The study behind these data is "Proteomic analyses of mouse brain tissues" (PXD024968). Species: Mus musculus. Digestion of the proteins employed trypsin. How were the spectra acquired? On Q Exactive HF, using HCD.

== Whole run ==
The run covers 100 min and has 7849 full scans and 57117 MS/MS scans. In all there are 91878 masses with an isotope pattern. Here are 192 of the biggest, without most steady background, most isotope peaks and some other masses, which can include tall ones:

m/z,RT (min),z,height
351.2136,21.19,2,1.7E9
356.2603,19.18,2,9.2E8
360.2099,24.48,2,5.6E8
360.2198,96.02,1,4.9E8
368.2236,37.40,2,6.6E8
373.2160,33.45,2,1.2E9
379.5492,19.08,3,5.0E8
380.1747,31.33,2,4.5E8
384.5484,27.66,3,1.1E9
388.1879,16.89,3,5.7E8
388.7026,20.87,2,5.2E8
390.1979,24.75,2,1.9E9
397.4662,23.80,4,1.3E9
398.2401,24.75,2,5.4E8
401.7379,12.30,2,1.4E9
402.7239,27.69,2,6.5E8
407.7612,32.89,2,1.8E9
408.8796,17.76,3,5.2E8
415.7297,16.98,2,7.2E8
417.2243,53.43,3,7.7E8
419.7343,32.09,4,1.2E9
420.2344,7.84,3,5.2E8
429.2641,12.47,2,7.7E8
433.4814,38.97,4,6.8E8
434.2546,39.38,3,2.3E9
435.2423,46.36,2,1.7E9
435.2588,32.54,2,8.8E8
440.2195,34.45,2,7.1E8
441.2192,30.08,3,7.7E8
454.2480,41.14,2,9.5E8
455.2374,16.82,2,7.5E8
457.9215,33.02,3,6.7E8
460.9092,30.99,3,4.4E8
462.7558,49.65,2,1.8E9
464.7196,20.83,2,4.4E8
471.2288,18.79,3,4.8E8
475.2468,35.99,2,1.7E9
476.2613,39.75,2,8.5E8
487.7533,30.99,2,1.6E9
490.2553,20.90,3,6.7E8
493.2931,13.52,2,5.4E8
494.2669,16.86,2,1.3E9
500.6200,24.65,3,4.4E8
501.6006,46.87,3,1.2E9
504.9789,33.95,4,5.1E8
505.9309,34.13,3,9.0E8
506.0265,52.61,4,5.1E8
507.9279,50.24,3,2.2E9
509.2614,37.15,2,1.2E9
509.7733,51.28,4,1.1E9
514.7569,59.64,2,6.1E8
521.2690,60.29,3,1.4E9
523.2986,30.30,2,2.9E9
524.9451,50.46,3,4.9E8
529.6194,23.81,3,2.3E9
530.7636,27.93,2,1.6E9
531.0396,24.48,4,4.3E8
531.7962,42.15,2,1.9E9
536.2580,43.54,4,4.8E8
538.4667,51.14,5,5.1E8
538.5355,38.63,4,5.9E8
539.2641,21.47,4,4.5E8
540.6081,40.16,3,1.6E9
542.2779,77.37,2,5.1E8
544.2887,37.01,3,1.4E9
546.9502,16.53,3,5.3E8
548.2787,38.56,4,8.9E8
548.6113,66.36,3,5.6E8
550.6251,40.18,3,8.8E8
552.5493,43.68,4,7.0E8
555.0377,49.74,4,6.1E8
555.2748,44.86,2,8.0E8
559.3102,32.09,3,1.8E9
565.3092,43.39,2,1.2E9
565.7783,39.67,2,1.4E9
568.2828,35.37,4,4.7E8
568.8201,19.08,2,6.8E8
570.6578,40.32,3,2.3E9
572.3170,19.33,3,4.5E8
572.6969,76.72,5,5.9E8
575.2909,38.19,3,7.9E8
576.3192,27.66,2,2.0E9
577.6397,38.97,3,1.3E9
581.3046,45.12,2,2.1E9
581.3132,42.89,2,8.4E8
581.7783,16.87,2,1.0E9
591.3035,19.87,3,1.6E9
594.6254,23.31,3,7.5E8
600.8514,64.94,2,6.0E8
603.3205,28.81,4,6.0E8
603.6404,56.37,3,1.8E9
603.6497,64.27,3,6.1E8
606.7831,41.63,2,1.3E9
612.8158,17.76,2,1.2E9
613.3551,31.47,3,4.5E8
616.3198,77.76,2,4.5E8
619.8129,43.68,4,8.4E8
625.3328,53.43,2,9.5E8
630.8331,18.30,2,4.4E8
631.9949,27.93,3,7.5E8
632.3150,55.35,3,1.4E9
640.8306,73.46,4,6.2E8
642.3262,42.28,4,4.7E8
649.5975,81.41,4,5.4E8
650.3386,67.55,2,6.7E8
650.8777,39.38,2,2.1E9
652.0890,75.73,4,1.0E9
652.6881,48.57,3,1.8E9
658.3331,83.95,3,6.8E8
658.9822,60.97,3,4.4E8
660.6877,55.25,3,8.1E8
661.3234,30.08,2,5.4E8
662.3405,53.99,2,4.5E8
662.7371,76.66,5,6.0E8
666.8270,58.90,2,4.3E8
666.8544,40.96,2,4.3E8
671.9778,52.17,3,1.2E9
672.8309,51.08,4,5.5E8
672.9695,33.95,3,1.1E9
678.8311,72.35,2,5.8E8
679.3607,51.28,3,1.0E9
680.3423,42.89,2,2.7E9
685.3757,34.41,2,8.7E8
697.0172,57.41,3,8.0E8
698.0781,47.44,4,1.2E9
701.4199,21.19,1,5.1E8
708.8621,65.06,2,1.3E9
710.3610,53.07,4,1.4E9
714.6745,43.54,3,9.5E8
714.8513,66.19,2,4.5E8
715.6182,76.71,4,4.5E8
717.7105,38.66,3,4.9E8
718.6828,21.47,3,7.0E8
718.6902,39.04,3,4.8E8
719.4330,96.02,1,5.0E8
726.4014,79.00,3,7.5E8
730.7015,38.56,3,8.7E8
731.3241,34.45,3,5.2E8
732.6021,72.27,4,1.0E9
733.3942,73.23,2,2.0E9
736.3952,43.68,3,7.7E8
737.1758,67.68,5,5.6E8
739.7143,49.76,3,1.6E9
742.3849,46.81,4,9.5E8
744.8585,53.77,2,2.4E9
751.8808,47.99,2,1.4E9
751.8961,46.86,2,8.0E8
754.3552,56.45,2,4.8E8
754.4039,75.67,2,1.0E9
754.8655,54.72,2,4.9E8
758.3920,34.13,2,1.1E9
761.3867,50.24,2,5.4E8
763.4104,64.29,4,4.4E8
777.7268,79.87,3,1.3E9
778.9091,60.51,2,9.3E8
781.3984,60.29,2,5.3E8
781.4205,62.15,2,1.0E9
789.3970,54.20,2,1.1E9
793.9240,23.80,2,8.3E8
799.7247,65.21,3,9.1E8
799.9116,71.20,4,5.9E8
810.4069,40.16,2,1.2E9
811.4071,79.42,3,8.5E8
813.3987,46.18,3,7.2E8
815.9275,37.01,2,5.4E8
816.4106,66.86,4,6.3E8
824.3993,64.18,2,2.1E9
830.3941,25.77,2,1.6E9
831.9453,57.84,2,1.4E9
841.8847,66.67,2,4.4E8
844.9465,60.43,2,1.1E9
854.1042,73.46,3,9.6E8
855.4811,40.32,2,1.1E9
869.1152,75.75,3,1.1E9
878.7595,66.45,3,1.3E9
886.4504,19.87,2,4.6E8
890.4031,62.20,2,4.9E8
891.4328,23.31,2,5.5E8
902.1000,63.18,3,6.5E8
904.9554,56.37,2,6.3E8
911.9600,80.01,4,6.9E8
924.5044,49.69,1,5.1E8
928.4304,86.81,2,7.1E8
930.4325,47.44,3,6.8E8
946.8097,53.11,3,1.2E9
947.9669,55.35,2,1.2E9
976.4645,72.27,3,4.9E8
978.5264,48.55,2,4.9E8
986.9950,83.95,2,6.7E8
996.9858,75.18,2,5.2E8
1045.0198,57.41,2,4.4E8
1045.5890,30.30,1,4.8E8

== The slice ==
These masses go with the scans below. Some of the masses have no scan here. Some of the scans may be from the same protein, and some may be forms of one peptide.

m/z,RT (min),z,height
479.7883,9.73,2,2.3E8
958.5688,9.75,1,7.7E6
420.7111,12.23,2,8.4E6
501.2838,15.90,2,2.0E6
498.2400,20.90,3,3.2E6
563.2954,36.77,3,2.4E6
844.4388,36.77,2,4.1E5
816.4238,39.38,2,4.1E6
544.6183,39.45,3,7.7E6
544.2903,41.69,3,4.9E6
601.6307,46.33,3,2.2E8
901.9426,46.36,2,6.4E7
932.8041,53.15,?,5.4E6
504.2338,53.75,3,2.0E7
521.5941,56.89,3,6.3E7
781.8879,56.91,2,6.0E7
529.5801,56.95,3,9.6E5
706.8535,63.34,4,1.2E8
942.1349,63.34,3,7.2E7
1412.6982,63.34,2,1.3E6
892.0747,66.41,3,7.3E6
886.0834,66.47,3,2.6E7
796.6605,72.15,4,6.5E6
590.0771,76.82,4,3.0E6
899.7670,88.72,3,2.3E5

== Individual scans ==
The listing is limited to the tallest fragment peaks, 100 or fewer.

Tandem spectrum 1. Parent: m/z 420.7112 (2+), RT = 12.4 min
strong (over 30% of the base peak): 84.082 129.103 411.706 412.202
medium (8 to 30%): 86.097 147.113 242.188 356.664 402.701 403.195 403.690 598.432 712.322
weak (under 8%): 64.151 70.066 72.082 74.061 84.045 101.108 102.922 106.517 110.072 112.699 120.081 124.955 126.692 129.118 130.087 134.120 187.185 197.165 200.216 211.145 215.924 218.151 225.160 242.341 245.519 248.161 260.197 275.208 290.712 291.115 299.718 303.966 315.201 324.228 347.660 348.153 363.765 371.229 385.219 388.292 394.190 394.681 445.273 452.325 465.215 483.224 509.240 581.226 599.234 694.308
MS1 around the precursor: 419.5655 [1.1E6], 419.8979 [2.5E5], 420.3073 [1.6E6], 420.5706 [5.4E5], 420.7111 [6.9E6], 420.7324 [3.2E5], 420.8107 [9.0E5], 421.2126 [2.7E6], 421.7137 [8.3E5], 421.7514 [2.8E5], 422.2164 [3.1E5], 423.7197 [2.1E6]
Peak labels:
* 147.113 = y1
* 260.197 = y2
* 599.234 = y5
* 712.322 = y6
* 356.664 = y6++
* 242.188 = b2
* 371.229 = b3
* 581.226 = b5
* 291.115 = b5++
* 694.308 = b6
* 347.660 = b6++
* 129.103 = y1-H2O
* 130.087 = y1-NH3
* 348.153 = y6-NH3++
* 225.160 = b2-NH3
* 101.108 = a1
* 411.706 = precursor-H2O++
* 412.202 = precursor-NH3++
* 84.045 = immonium E-H2O
* 84.082 = immonium K-NH3
* 86.097 = immonium L/I
Peptide: KLEGDLK + a calcium ion in place of two protons (+37.947 Da) (site open)
Probability: 45%
Next best: KLEGDIK + a calcium ion in place of two protons (+37.947 Da) (site open), probability 45%
Leucine and isoleucine cannot be told apart here.
Source protein: Myosin-4 (Myh4, Q5SX39) (or a close relative)

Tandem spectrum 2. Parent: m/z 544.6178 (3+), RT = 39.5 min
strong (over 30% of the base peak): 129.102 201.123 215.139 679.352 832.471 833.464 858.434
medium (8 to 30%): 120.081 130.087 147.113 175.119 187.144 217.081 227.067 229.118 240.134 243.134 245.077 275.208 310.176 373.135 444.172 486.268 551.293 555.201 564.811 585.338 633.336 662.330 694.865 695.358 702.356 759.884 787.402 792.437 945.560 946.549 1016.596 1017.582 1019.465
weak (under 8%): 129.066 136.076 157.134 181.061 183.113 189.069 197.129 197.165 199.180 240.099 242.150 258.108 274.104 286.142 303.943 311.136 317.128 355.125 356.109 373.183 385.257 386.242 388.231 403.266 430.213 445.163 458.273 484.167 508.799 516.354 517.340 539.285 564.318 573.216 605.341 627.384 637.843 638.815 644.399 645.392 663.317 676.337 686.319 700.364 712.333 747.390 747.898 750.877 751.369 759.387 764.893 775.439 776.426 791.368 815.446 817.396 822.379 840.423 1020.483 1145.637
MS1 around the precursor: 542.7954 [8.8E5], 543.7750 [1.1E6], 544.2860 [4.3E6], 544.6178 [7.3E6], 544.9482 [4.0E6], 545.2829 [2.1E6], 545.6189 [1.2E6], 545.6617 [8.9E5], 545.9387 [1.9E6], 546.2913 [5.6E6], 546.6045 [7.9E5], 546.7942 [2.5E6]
Peak labels:
* 147.113 = y1
* 275.208 = y2
* 403.266 = y3
* 516.354 = y4
* 644.399 = y5
* 775.439 = y6
* 388.231 = y6++
* 832.471 = y7
* 945.560 = y8
* 1016.596 = y9
* 508.799 = y9++
* 1145.637 = y10
* 637.843 = y11++
* 695.358 = y12++
* 759.884 = y13++
* 243.134 = b2
* 129.102 = y1-H2O
* 130.087 = y1-NH3
* 385.257 = y3-H2O
* 386.242 = y3-NH3
* 627.384 = y5-NH3
* 815.446 = y7-NH3
* 564.811 = y10-NH3++
* 750.877 = y13-H2O++
* 751.369 = y13-NH3++
* 215.139 = a2
* 242.150 = int. ALG
* 317.128 = int. GMQ
* 430.213 = int. LGMQ
Peptide: IEDEQ[+0.9840]ALGMQLQKK
Probability: 90%
Next best: nothing close
Source protein: Myosin-4 (Myh4, Q5SX39) (or a close relative)

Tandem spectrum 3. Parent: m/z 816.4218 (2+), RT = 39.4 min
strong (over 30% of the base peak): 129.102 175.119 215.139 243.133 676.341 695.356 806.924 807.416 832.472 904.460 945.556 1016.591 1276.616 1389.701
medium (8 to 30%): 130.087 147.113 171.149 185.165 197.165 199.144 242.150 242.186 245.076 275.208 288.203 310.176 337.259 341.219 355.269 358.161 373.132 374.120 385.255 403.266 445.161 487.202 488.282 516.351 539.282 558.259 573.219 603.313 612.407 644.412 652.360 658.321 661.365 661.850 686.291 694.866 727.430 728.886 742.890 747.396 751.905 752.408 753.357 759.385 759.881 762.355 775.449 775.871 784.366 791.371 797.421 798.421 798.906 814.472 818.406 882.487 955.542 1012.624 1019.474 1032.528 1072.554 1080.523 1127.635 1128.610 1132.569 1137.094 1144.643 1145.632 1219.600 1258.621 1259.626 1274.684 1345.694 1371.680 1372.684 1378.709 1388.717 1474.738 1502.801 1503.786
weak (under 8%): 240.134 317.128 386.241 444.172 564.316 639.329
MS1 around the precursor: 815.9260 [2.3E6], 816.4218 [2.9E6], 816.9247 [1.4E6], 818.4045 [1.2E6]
The same neutral mass as scan 2, in a different charge state and at about the same time. Shared peaks include that scan's y5, y6, y7, y8, y9, y10, y12++ and y13++.
Peak labels:
* 147.113 = y1
* 275.208 = y2
* 403.266 = y3
* 516.351 = y4
* 644.412 = y5
* 775.449 = y6
* 832.472 = y7
* 945.556 = y8
* 1016.591 = y9
* 1145.632 = y10
* 1274.684 = y11
* 1389.701 = y12
* 695.356 = y12++
* 759.881 = y13++
* 243.133 = b2
* 358.161 = b3
* 487.202 = b4
* 129.102 = y1-H2O
* 130.087 = y1-NH3
* 385.255 = y3-H2O
* 386.241 = y3-NH3
* 1128.610 = y10-NH3
* 1372.684 = y12-NH3
* 215.139 = a2
* 807.416 = precursor-H2O++
* 242.150 = int. ALG
* 317.128 = int. GMQ
* 374.120 = int. EDE
Peptide: IEDEQ[+0.9840]ALGMQLQKK
Probability: 95%
Next best: IEDEQALGMQLQKK isolated at M+1, probability 5%
The extra dalton could be deamidation or an isotope peak.
Source protein: Myosin-4 (Myh4, Q5SX39) (or a close relative)

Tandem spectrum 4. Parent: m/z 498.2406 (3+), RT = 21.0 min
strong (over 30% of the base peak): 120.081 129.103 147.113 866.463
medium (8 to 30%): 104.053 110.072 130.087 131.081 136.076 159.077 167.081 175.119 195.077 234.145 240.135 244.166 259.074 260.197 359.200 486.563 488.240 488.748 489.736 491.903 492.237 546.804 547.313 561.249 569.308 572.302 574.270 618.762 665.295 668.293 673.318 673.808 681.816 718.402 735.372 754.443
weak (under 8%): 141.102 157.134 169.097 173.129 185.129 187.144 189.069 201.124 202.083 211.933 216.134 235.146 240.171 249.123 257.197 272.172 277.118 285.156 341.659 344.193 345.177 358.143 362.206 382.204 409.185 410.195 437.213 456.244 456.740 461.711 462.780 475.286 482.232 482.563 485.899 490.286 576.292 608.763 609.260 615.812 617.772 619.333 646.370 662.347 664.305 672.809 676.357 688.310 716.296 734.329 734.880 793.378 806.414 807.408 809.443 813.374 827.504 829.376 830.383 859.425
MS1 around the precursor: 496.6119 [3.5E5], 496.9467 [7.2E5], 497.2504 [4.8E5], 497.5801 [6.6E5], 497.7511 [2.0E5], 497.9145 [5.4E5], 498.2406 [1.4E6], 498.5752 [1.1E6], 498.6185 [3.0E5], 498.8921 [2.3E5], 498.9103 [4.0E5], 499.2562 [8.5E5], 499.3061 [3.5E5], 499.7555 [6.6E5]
Peak labels:
* 147.113 = y1
* 234.145 = y2
* 362.206 = y3
* 475.286 = y4
* 676.357 = y6
* 807.408 = y7
* 618.762 = y10++
* 257.197 = b2
* 129.103 = b2++
* 410.195 = b3
* 409.185 = b6++
* 673.808 = b11++
* 130.087 = y1-NH3
* 216.134 = y2-H2O
* 344.193 = y3-H2O
* 345.177 = y3-NH3
* 572.302 = y5-NH3
* 240.171 = b2-NH3
* 668.293 = b5-H2O
* 665.295 = b11-NH3++
* 382.204 = a3
* 492.237 = precursor-H2O+++
* 104.053 = immonium M
* 120.081 = immonium F
Peptide: KKEFEMSNLQSK with an aluminium ion in place of three protons (+23.958 Da) (unlocalised)
Probability: 90%
Next best: nothing close
Source protein: Myosin-4 (Myh4, Q5SX39) (or a close relative)

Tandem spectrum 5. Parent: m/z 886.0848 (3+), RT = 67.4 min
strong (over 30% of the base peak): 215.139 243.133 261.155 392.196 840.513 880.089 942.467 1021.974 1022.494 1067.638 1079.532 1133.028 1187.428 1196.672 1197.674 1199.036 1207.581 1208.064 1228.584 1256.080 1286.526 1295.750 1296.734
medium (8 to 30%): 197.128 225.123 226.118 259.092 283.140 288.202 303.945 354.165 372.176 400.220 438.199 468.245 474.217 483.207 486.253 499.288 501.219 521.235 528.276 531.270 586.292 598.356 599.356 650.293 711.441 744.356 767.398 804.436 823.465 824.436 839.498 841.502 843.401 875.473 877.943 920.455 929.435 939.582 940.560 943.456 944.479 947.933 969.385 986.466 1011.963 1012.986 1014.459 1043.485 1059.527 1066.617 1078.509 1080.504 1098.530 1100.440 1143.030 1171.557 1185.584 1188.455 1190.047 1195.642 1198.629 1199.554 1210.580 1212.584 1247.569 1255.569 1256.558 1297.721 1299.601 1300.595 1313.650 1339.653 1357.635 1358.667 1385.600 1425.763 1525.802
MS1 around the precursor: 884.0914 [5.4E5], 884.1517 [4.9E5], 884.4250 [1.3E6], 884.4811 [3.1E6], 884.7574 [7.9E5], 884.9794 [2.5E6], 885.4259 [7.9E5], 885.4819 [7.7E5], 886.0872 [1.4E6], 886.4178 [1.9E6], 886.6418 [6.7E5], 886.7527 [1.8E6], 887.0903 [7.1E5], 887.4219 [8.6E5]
Peak labels: none made
Peptide: unknown

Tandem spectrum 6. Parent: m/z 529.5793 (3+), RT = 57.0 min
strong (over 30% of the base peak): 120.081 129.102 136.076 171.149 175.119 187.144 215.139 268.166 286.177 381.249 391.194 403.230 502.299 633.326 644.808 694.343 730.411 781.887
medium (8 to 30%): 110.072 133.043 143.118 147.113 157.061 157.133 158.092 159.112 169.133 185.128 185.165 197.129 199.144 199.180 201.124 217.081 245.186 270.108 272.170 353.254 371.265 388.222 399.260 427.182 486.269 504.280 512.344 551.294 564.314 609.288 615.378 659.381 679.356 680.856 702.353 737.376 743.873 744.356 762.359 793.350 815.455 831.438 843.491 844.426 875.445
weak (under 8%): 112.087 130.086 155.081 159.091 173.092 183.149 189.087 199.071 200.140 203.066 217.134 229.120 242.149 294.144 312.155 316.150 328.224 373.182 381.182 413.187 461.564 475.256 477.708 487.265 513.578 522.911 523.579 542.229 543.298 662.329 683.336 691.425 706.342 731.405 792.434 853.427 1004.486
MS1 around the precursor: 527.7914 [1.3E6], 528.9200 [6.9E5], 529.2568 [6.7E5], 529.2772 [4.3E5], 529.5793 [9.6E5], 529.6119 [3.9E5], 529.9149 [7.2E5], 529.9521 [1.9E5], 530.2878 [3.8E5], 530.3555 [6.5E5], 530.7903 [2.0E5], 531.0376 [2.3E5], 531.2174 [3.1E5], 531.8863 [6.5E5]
Peak labels:
* 175.119 = y1
* 391.194 = y3
* 504.280 = y4
* 633.326 = y5
* 762.359 = y6
* 875.445 = y7
* 1004.486 = y8
* 680.856 = y11++
* 413.187 = b7++
* 477.708 = b8++
* 542.229 = b9++
* 158.092 = y1-NH3
* 373.182 = y3-H2O
* 486.269 = y4-H2O
* 744.356 = y6-H2O
* 523.579 = precursor-H2O+++
* 112.087 = immonium R-NH3
Peptide: SDLSRELEEISER plus an aluminium ion in place of three protons (+23.958 Da), site not determined
Probability: 90%
Next best: nothing close
Source protein: Myosin-4 (Myh4, Q5SX39) (or a close relative)

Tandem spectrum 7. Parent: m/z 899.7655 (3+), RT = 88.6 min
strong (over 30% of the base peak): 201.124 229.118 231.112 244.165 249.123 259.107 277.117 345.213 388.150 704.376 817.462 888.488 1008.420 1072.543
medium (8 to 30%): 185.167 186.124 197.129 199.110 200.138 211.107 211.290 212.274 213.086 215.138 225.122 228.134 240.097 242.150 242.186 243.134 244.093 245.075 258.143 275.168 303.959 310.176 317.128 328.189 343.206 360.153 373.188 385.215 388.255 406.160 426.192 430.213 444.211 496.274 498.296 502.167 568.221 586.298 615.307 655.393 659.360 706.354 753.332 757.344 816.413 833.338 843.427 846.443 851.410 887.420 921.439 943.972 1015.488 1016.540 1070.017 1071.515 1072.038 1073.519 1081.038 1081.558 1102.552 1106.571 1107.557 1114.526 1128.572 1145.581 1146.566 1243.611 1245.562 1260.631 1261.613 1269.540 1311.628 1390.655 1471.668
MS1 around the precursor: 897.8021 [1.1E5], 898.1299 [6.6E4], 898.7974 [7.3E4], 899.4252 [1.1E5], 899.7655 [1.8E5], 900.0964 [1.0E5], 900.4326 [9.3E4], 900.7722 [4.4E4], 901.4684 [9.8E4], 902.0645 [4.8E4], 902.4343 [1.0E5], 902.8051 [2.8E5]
Peak labels:
* 275.168 = y2
* 388.255 = y3
* 704.376 = y6
* 817.462 = y7
* 888.488 = y8
* 1146.566 = y10
* 1261.613 = y11
* 1390.655 = y12
* 816.413 = y14++
* 1081.038 = y19++
* 277.117 = b2
* 406.160 = b3
* 258.143 = y2-NH3
* 1128.572 = y10-H2O
* 1243.611 = y11-H2O
* 851.410 = y15-NH3++
* 1072.038 = y19-H2O++
* 1072.543 = y19-NH3++
* 259.107 = b2-H2O
* 388.150 = b3-H2O
* 833.338 = b7-H2O
* 249.123 = a2
* 242.150 = int. ALG
* 317.128 = int. GMQ
* 373.188 = int. MQL
* 430.213 = int. LGMQ
Peptide: EFEMSNLQSKIEDEQ[+0.9840]ALGMQLQK
Probability: 35%
Next best: EFEMSN[+0.9840]LQSKIEDEQALGMQLQK, probability 20%; EFEMSNLQ[+0.9840]SKIEDEQALGMQLQK, probability 15%
The doubt is over which residue is modified.
Source protein: Myosin-4 (Myh4, Q5SX39) (or a close relative), if the peptide is right

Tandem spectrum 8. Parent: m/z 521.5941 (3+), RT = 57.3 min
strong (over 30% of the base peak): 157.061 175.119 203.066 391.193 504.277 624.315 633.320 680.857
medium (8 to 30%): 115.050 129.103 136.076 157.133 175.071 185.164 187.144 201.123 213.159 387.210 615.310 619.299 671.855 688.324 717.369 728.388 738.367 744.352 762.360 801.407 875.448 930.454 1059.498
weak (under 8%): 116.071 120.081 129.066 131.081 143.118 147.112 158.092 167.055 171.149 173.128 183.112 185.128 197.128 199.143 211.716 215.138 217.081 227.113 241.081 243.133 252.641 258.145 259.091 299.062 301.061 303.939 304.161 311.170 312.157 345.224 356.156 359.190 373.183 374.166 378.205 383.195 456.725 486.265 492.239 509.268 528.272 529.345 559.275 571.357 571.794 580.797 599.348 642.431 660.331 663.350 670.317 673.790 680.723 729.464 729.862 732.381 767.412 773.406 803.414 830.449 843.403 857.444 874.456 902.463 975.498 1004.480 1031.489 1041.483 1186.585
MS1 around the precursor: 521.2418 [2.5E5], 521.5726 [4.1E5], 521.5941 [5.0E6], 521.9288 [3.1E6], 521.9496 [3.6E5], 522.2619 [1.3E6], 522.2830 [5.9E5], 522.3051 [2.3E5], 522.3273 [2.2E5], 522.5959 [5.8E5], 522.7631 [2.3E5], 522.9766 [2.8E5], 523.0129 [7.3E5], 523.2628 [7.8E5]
Relative to scan 6, the neutral mass is about 23.96 Da lighter. The peaks in common include that scan's y1, y3, y4, y5, y6, y7, y8 and y11++.
Peak labels:
* 175.119 = y1
* 304.161 = y2
* 391.193 = y3
* 504.277 = y4
* 252.641 = y4++
* 633.320 = y5
* 762.360 = y6
* 875.448 = y7
* 1004.480 = y8
* 580.797 = y9++
* 624.315 = y10++
* 680.857 = y11++
* 738.367 = y12++
* 203.066 = b2
* 559.275 = b5
* 688.324 = b6
* 801.407 = b7
* 930.454 = b8
* 1059.498 = b9
* 158.092 = y1-NH3
* 373.183 = y3-H2O
* 374.166 = y3-NH3
* 486.265 = y4-H2O
* 615.310 = y5-H2O
* 744.352 = y6-H2O
* 857.444 = y7-H2O
* 571.794 = y9-H2O++
* 671.855 = y11-H2O++
* 729.862 = y12-NH3++
* 670.317 = b6-H2O
* 456.725 = b8-H2O++
* 1041.483 = b9-H2O
* 175.071 = a2
* 660.331 = a6
* 902.463 = a8
* 173.128 = int. LS-CO
* 183.112 = int. LS-H2O
* 201.123 = int. LS
* 215.138 = int. EL-CO
* 217.081 = int. SE
* 241.081 = int. EE-H2O
* 243.133 = int. EL
* 259.091 = int. EE
Peptide: SDLSRELEEISER
Probability: 99%
Next best: nothing close
Source protein: Myosin-4 (Myh4, Q5SX39) (or a close relative)

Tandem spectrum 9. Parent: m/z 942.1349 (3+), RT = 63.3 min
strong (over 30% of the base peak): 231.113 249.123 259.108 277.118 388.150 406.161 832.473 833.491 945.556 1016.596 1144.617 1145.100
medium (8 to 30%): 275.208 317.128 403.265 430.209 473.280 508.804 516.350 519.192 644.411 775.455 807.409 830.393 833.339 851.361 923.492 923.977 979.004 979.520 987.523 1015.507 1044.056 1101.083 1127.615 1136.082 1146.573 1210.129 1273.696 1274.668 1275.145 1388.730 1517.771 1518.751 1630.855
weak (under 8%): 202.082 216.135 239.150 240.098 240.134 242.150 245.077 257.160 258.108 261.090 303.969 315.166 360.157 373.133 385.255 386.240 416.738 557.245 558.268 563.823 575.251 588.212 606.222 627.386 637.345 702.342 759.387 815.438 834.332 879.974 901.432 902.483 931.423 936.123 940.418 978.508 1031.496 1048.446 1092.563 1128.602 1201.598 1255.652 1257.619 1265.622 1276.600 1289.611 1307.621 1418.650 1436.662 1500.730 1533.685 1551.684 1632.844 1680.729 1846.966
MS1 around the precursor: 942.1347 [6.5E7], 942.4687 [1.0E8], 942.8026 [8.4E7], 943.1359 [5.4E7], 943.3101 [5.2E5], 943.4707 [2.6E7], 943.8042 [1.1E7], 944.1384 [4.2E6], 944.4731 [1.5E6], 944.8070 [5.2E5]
Compared with scan 2, this peptide measures about 1192.55 Da heavier. Shared peaks include that scan's y3, y4, y5, y6, y7, y8, y9 and y9++.
Peak labels:
* 275.208 = y2
* 403.265 = y3
* 516.350 = y4
* 644.411 = y5
* 775.455 = y6
* 832.473 = y7
* 416.738 = y7++
* 945.556 = y8
* 473.280 = y8++
* 1016.596 = y9
* 508.804 = y9++
* 1273.696 = y11
* 637.345 = y11++
* 1388.730 = y12
* 1517.771 = y13
* 759.387 = y13++
* 1630.855 = y14
* 879.974 = y15++
* 923.492 = y16++
* 987.523 = y17++
* 1044.056 = y18++
* 1101.083 = y19++
* 1144.617 = y20++
* 1210.129 = y21++
* 277.118 = b2
* 406.161 = b3
* 851.361 = b7
* 1307.621 = b11
* 1436.662 = b12
* 1551.684 = b13
* 1680.729 = b14
* 940.418 = b16++
* 385.255 = y3-H2O
* 386.240 = y3-NH3
* 627.386 = y5-NH3
* 815.438 = y7-NH3
* 1127.615 = y10-NH3
* 1500.730 = y13-NH3
* 807.409 = y14-NH3++
* 978.508 = y17-H2O++
* 979.004 = y17-NH3++
* 1092.563 = y19-NH3++
* 1136.082 = y20-NH3++
* 1201.598 = y21-NH3++
* 1265.622 = y22-H2O++
* 259.108 = b2-H2O
* 388.150 = b3-H2O
* 519.192 = b4-H2O
* 606.222 = b5-H2O
* 833.339 = b7-H2O
* 834.332 = b7-NH3
* 1048.446 = b9-H2O
* 1289.611 = b11-H2O
* 1418.650 = b12-H2O
* 1533.685 = b13-H2O
* 931.423 = b16-H2O++
* 249.123 = a2
* 936.123 = precursor-H2O+++
* 202.082 = int. SN
* 216.135 = int. SK
* 240.098 = int. EQ-H2O
* 242.150 = int. LQ
* 245.077 = int. ED
* 257.160 = int. QK
* 258.108 = int. EQ
* 261.090 = int. EM
* 315.166 = int. SNL
* 317.128 = int. GMQ
* 373.133 = int. DEQ
* 430.209 = int. LGMQ
Peptide: EFEMSNLQSKIEDEQALGMQLQKK
Probability: 99%
Next best: nothing close
Source protein: Myosin-4 (Myh4, Q5SX39) (or a close relative)

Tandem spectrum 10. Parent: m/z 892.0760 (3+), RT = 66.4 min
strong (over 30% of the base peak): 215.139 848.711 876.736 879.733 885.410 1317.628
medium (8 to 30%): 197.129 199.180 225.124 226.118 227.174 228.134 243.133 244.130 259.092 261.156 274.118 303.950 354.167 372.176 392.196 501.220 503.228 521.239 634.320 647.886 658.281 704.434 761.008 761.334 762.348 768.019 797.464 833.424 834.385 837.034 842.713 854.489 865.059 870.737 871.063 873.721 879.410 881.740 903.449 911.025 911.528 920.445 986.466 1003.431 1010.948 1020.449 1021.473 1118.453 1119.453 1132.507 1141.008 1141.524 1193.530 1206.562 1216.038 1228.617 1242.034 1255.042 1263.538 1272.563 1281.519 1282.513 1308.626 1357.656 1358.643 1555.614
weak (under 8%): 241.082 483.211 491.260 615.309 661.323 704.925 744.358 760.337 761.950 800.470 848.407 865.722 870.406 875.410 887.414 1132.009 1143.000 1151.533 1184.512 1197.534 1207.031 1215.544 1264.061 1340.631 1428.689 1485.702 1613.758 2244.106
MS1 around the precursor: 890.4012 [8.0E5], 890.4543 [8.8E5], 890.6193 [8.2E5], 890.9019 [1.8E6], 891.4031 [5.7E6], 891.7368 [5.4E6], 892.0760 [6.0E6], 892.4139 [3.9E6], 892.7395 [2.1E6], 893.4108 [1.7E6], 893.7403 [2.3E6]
Peak labels:
* 261.156 = y2
* 1132.507 = y10
* 243.133 = b2
* 372.176 = b3
* 501.220 = b4
* 986.466 = b8
* 1228.617 = b10
* 1357.656 = b11
* 1428.689 = b12
* 1485.702 = b13
* 1613.758 = b15
* 244.130 = y2-NH3
* 1143.000 = y21-H2O++
* 1264.061 = y23-H2O++
* 225.124 = b2-H2O
* 354.167 = b3-H2O
* 483.211 = b4-H2O
* 1340.631 = b11-NH3
* 215.139 = a2
Peptide: ELEEISERLEEAGGATSAQIEM[+15.9949]NK and an aluminium ion in place of three protons (+23.958 Da), position not fixed by the fragments
Probability: 40%
Next best: nothing close
Source protein: Myosin-4 (Myh4, Q5SX39) (or a close relative), if the peptide is right

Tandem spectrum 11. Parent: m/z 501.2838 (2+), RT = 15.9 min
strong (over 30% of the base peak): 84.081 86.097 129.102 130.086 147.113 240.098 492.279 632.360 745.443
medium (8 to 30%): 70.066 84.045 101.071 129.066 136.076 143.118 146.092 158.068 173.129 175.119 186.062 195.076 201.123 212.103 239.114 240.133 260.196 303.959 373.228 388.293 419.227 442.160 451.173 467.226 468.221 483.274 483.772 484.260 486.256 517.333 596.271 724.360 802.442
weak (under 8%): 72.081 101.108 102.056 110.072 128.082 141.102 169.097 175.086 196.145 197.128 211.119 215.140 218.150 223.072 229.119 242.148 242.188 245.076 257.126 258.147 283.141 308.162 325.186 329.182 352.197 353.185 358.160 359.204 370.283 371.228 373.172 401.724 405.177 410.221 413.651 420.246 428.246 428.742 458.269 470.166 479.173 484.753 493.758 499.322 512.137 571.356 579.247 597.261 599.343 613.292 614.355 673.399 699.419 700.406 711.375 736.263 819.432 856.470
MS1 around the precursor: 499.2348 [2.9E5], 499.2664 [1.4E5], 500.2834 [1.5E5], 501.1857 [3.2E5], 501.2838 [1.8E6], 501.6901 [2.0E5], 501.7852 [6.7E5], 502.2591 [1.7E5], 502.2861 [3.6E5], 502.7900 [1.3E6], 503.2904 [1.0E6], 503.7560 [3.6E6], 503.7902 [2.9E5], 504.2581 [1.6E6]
Peak labels:
* 147.113 = y1
* 260.196 = y2
* 388.293 = y3
* 517.333 = y4
* 632.360 = y5
* 745.443 = y6
* 373.228 = y6++
* 257.126 = b2
* 129.102 = y1-H2O
* 130.086 = y1-NH3
* 242.188 = y2-H2O
* 370.283 = y3-H2O
* 499.322 = y4-H2O
* 614.355 = y5-H2O
* 856.470 = y7-NH3
* 428.246 = y7-H2O++
* 428.742 = y7-NH3++
* 239.114 = b2-H2O
* 240.098 = b2-NH3
* 352.197 = b3-H2O
* 353.185 = b3-NH3
* 467.226 = b4-H2O
* 596.271 = b5-H2O
* 724.360 = b6-H2O
* 419.227 = b7-H2O++
* 101.071 = a1
* 492.279 = precursor-H2O++
* 201.123 = int. LD-CO
* 229.119 = int. LD
* 240.133 = int. EK-H2O
* 242.148 = int. QL
* 245.076 = int. DE
* 258.147 = int. EK
* 358.160 = int. LDE
* 371.228 = int. EKL
* 373.172 = int. DEK
* 486.256 = int. LDEK
* 84.045 = immonium E-H2O
* 84.081 = immonium K-NH3
* 86.097 = immonium L/I
* 101.108 = immonium K
* 102.056 = immonium E
Peptide: QQLDEKLK
Probability: 99%
Next best: nothing close
Source protein: Myosin-4 (Myh4, Q5SX39) (or a close relative)

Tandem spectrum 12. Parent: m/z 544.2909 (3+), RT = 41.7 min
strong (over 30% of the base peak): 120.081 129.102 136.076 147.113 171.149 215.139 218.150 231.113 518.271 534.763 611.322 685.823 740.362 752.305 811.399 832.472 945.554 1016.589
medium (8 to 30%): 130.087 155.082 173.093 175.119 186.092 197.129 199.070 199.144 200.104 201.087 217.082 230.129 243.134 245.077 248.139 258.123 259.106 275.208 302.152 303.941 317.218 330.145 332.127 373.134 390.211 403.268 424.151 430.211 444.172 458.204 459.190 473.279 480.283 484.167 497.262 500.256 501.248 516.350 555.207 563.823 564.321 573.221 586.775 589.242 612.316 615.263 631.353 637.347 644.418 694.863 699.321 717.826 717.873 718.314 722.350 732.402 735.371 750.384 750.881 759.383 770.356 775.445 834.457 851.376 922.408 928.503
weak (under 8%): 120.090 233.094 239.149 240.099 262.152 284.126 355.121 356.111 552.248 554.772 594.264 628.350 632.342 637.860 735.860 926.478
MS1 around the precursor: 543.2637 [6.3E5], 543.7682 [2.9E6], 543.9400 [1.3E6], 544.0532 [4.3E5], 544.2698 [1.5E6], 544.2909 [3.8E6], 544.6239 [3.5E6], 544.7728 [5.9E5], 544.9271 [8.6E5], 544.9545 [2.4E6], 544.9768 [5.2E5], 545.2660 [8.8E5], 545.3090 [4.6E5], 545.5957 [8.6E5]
Relative to scan 3, the neutral mass is about 0.98 Da lighter. Shared peaks include scan 3's y1, y2, y3, y4, y6, y7, y8 and y9. Shifted by that mass, divided by the ion's charge: that scan's y12++ to 694.863, y13++ to 759.383.
Peak labels:
* 147.113 = y1
* 275.208 = y2
* 403.268 = y3
* 516.350 = y4
* 775.445 = y6
* 832.472 = y7
* 945.554 = y8
* 473.279 = y8++
* 1016.589 = y9
* 637.347 = y11++
* 694.863 = y12++
* 759.383 = y13++
* 243.134 = b2
* 615.263 = b5
* 129.102 = y1-H2O
* 130.087 = y1-NH3
* 564.321 = y10-NH3++
* 628.350 = y11-H2O++
* 750.384 = y13-H2O++
* 215.139 = a2
* 302.152 = int. LGM
* 373.134 = int. DEQ
* 430.211 = int. LGMQ
* 444.172 = int. DEQA
* 501.248 = int. MQLQ
* 750.881 = y13-H2O++ M+1
Peptide: IEDEQALGMQLQKK
Probability: 90%
Next best: nothing close
Source protein: Myosin-4 (Myh4, Q5SX39) (or a close relative)

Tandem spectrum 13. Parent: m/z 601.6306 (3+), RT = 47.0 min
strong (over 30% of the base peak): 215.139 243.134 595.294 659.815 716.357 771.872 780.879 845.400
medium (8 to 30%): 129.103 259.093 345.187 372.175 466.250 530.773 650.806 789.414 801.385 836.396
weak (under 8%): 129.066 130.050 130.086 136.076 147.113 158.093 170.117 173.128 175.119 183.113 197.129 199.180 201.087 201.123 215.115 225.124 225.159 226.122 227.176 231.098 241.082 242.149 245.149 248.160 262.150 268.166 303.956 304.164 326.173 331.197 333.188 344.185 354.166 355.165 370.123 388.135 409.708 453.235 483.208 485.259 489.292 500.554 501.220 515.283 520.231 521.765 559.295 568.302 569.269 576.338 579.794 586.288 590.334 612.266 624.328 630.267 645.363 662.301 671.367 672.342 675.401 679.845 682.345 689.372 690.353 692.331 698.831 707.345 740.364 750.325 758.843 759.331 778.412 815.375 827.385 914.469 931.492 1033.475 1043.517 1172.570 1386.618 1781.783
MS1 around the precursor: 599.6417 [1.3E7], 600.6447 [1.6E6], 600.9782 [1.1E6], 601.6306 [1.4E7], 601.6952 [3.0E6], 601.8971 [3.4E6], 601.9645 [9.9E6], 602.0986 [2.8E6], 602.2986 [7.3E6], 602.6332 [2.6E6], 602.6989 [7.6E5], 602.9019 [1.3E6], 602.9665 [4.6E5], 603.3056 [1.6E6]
Peak labels:
* 175.119 = y1
* 262.150 = y2
* 333.188 = y3
* 489.292 = y4
* 245.149 = y4++
* 689.372 = y6
* 345.187 = y6++
* 409.708 = y7++
* 931.492 = y8
* 466.250 = y8++
* 530.773 = y9++
* 595.294 = y10++
* 659.815 = y11++
* 716.357 = y12++
* 780.879 = y13++
* 845.400 = y14++
* 243.134 = b2
* 372.175 = b3
* 485.259 = b4
* 158.093 = y1-NH3
* 671.367 = y6-H2O
* 672.342 = y6-NH3
* 801.385 = y7-NH3
* 914.469 = y8-NH3
* 1043.517 = y9-NH3
* 521.765 = y9-H2O++
* 586.288 = y10-H2O++
* 650.806 = y11-H2O++
* 707.345 = y12-H2O++
* 771.872 = y13-H2O++
* 836.396 = y14-H2O++
* 225.124 = b2-H2O
* 354.166 = b3-H2O
* 215.139 = a2
* 344.185 = a3
* 201.087 = int. EA
* 231.098 = int. EE-CO
* 241.082 = int. EE-H2O
* 259.093 = int. EE
* 370.123 = int. EEE-H2O
* 388.135 = int. EEE
* 501.220 = int. EELE
Peptide: IEELEEEIEAERASR
Probability: 99%
Next best: nothing close
Source protein: Myosin-4 (Myh4, Q5SX39) (or a close relative)

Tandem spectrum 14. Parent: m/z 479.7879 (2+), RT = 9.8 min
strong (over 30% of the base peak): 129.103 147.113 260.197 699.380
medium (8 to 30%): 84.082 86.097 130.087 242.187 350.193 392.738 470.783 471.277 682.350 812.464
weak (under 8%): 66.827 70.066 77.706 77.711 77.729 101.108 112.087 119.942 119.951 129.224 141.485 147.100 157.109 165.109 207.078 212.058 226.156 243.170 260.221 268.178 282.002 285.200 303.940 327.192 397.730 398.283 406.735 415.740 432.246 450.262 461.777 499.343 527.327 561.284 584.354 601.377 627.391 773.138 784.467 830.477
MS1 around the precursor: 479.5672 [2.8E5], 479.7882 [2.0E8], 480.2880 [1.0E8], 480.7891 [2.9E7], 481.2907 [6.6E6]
Peak labels:
* 147.113 = y1
* 260.197 = y2
* 432.246 = y4
* 561.284 = y5
* 285.200 = b2
* 398.283 = b3
* 527.327 = b4
* 584.354 = b5
* 699.380 = b6
* 350.193 = b6++
* 812.464 = b7
* 406.735 = b7++
* 129.103 = y1-H2O
* 130.087 = y1-NH3
* 242.187 = y2-H2O
* 243.170 = y2-NH3
* 268.178 = b2-NH3
* 682.350 = b6-NH3
* 397.730 = b7-H2O++
* 784.467 = a7
* 470.783 = precursor-H2O++
* 471.277 = precursor-NH3++
* 84.082 = immonium K-NH3
* 86.097 = immonium L/I
* 101.108 = immonium K
* 112.087 = immonium R-NH3
Peptide: RKLEGDLK
Probability: 99%
Next best: nothing close
Source protein: Myosin-4 (Myh4, Q5SX39) (or a close relative)

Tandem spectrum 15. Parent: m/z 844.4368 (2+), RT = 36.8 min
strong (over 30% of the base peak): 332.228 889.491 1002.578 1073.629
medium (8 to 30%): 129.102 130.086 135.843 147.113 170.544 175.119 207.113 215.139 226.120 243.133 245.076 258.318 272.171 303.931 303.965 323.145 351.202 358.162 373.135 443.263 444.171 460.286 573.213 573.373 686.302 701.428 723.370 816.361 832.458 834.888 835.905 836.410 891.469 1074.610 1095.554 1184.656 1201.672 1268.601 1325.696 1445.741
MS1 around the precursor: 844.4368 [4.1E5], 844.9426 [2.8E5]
Relative to scan 12, the neutral mass is about 57.01 Da heavier. Shared peaks include that scan's b2 and y1. Moved by the same mass, divided by the ion's charge: scan 12's y3 to 460.286, y6 to 832.458, y7 to 889.491, y8 to 1002.578, y12++ to 723.370.
Peak labels:
* 147.113 = y1
* 332.228 = y2
* 460.286 = y3
* 573.373 = y4
* 701.428 = y5
* 832.458 = y6
* 889.491 = y7
* 1002.578 = y8
* 1073.629 = y9
* 1201.672 = y10
* 1445.741 = y12
* 723.370 = y12++
* 243.133 = b2
* 358.162 = b3
* 686.302 = b6
* 129.102 = y1-H2O
* 130.086 = y1-NH3
* 443.263 = y3-NH3
* 1184.656 = y10-NH3
* 215.139 = a2
* 245.076 = int. ED
* 373.135 = int. DEQ
* 444.171 = int. DEQA
Peptide: IEDEQALGMQLQK[+57.0215]K
Probability: 90%
Next best: nothing close
Source protein: Myosin-4 (Myh4, Q5SX39) (or a close relative)

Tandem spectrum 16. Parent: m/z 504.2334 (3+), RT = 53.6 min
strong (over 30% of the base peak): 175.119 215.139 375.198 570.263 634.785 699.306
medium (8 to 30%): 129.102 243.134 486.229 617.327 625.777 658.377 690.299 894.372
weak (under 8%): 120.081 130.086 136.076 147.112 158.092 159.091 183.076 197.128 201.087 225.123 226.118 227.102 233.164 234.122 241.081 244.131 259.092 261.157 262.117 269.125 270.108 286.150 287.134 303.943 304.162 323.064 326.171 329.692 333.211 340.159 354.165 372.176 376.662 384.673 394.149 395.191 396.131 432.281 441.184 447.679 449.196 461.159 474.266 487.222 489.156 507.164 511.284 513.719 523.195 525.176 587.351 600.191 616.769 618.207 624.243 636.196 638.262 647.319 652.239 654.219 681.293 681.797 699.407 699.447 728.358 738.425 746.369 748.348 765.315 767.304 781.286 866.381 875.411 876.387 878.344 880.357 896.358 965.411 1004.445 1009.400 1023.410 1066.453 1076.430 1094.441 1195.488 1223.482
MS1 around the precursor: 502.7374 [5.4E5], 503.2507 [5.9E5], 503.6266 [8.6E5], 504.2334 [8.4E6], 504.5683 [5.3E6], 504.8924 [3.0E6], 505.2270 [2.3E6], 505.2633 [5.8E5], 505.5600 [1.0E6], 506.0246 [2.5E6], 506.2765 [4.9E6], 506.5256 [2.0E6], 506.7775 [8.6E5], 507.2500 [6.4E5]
Peak labels: none made
Peptide: unknown

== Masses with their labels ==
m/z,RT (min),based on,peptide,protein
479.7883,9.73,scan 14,RKLEGDLK,Myh4 (or a close relative)
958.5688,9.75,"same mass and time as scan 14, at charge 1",RKLEGDLK,Myh4 (or a close relative)
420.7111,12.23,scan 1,KLEGDLK + a calcium ion in place of two protons (+37.947 Da) (site open) (I or L uncertain),Myh4 (or a close relative)
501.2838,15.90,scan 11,QQLDEKLK,Myh4 (or a close relative)
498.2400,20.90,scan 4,"KKEFEMSNLQSK, carrying an aluminium ion in place of three protons (+23.958 Da) at an undetermined site",Myh4 (or a close relative)
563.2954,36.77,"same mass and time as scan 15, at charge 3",IEDEQALGMQLQK[+57.0215]K,Myh4 (or a close relative)
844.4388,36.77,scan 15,IEDEQALGMQLQK[+57.0215]K,Myh4 (or a close relative)
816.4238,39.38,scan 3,IEDEQ[+0.9840]ALGMQLQKK,Myh4 (or a close relative)
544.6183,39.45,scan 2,IEDEQ[+0.9840]ALGMQLQKK,Myh4 (or a close relative)
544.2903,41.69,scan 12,IEDEQALGMQLQKK,Myh4 (or a close relative)
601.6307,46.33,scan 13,IEELEEEIEAERASR,Myh4 (or a close relative)
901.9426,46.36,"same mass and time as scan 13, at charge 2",IEELEEEIEAERASR,Myh4 (or a close relative)
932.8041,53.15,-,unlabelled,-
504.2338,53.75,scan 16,unlabelled,-
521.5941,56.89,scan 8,SDLSRELEEISER,Myh4 (or a close relative)
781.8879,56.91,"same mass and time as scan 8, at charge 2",SDLSRELEEISER,Myh4 (or a close relative)
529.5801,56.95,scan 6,SDLSRELEEISER with an aluminium ion in place of three protons (+23.958 Da); the site is not settled,Myh4 (or a close relative)
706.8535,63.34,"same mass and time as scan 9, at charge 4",EFEMSNLQSKIEDEQALGMQLQKK,Myh4 (or a close relative)
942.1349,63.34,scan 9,EFEMSNLQSKIEDEQALGMQLQKK,Myh4 (or a close relative)
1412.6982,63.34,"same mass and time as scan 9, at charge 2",EFEMSNLQSKIEDEQALGMQLQKK,Myh4 (or a close relative)
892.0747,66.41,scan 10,"ELEEISERLEEAGGATSAQIEM[+15.9949]NK, carrying an aluminium ion in place of three protons (+23.958 Da) at an undetermined site (only a guess)","Myh4 (or a close relative), if the peptide is right"
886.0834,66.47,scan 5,unlabelled,-
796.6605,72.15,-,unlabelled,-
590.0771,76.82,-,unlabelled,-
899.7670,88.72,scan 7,EFEMSNLQSKIEDEQ[+0.9840]ALGMQLQK (only a guess),"Myh4 (or a close relative), if the peptide is right"

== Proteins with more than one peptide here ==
- Scans 1, 2, 3, 4, 6, 8, 9, 11, 12, 13, 14 and 15: 8 peptides of Myosin-4 (Myh4, Q5SX39). These scans cover residues 1057-1064, 1078-1111, 1119-1133 and 1141-1153 of its 1939 residues. Each could also come from a close relative. Scans 7 and 10 may belong here too.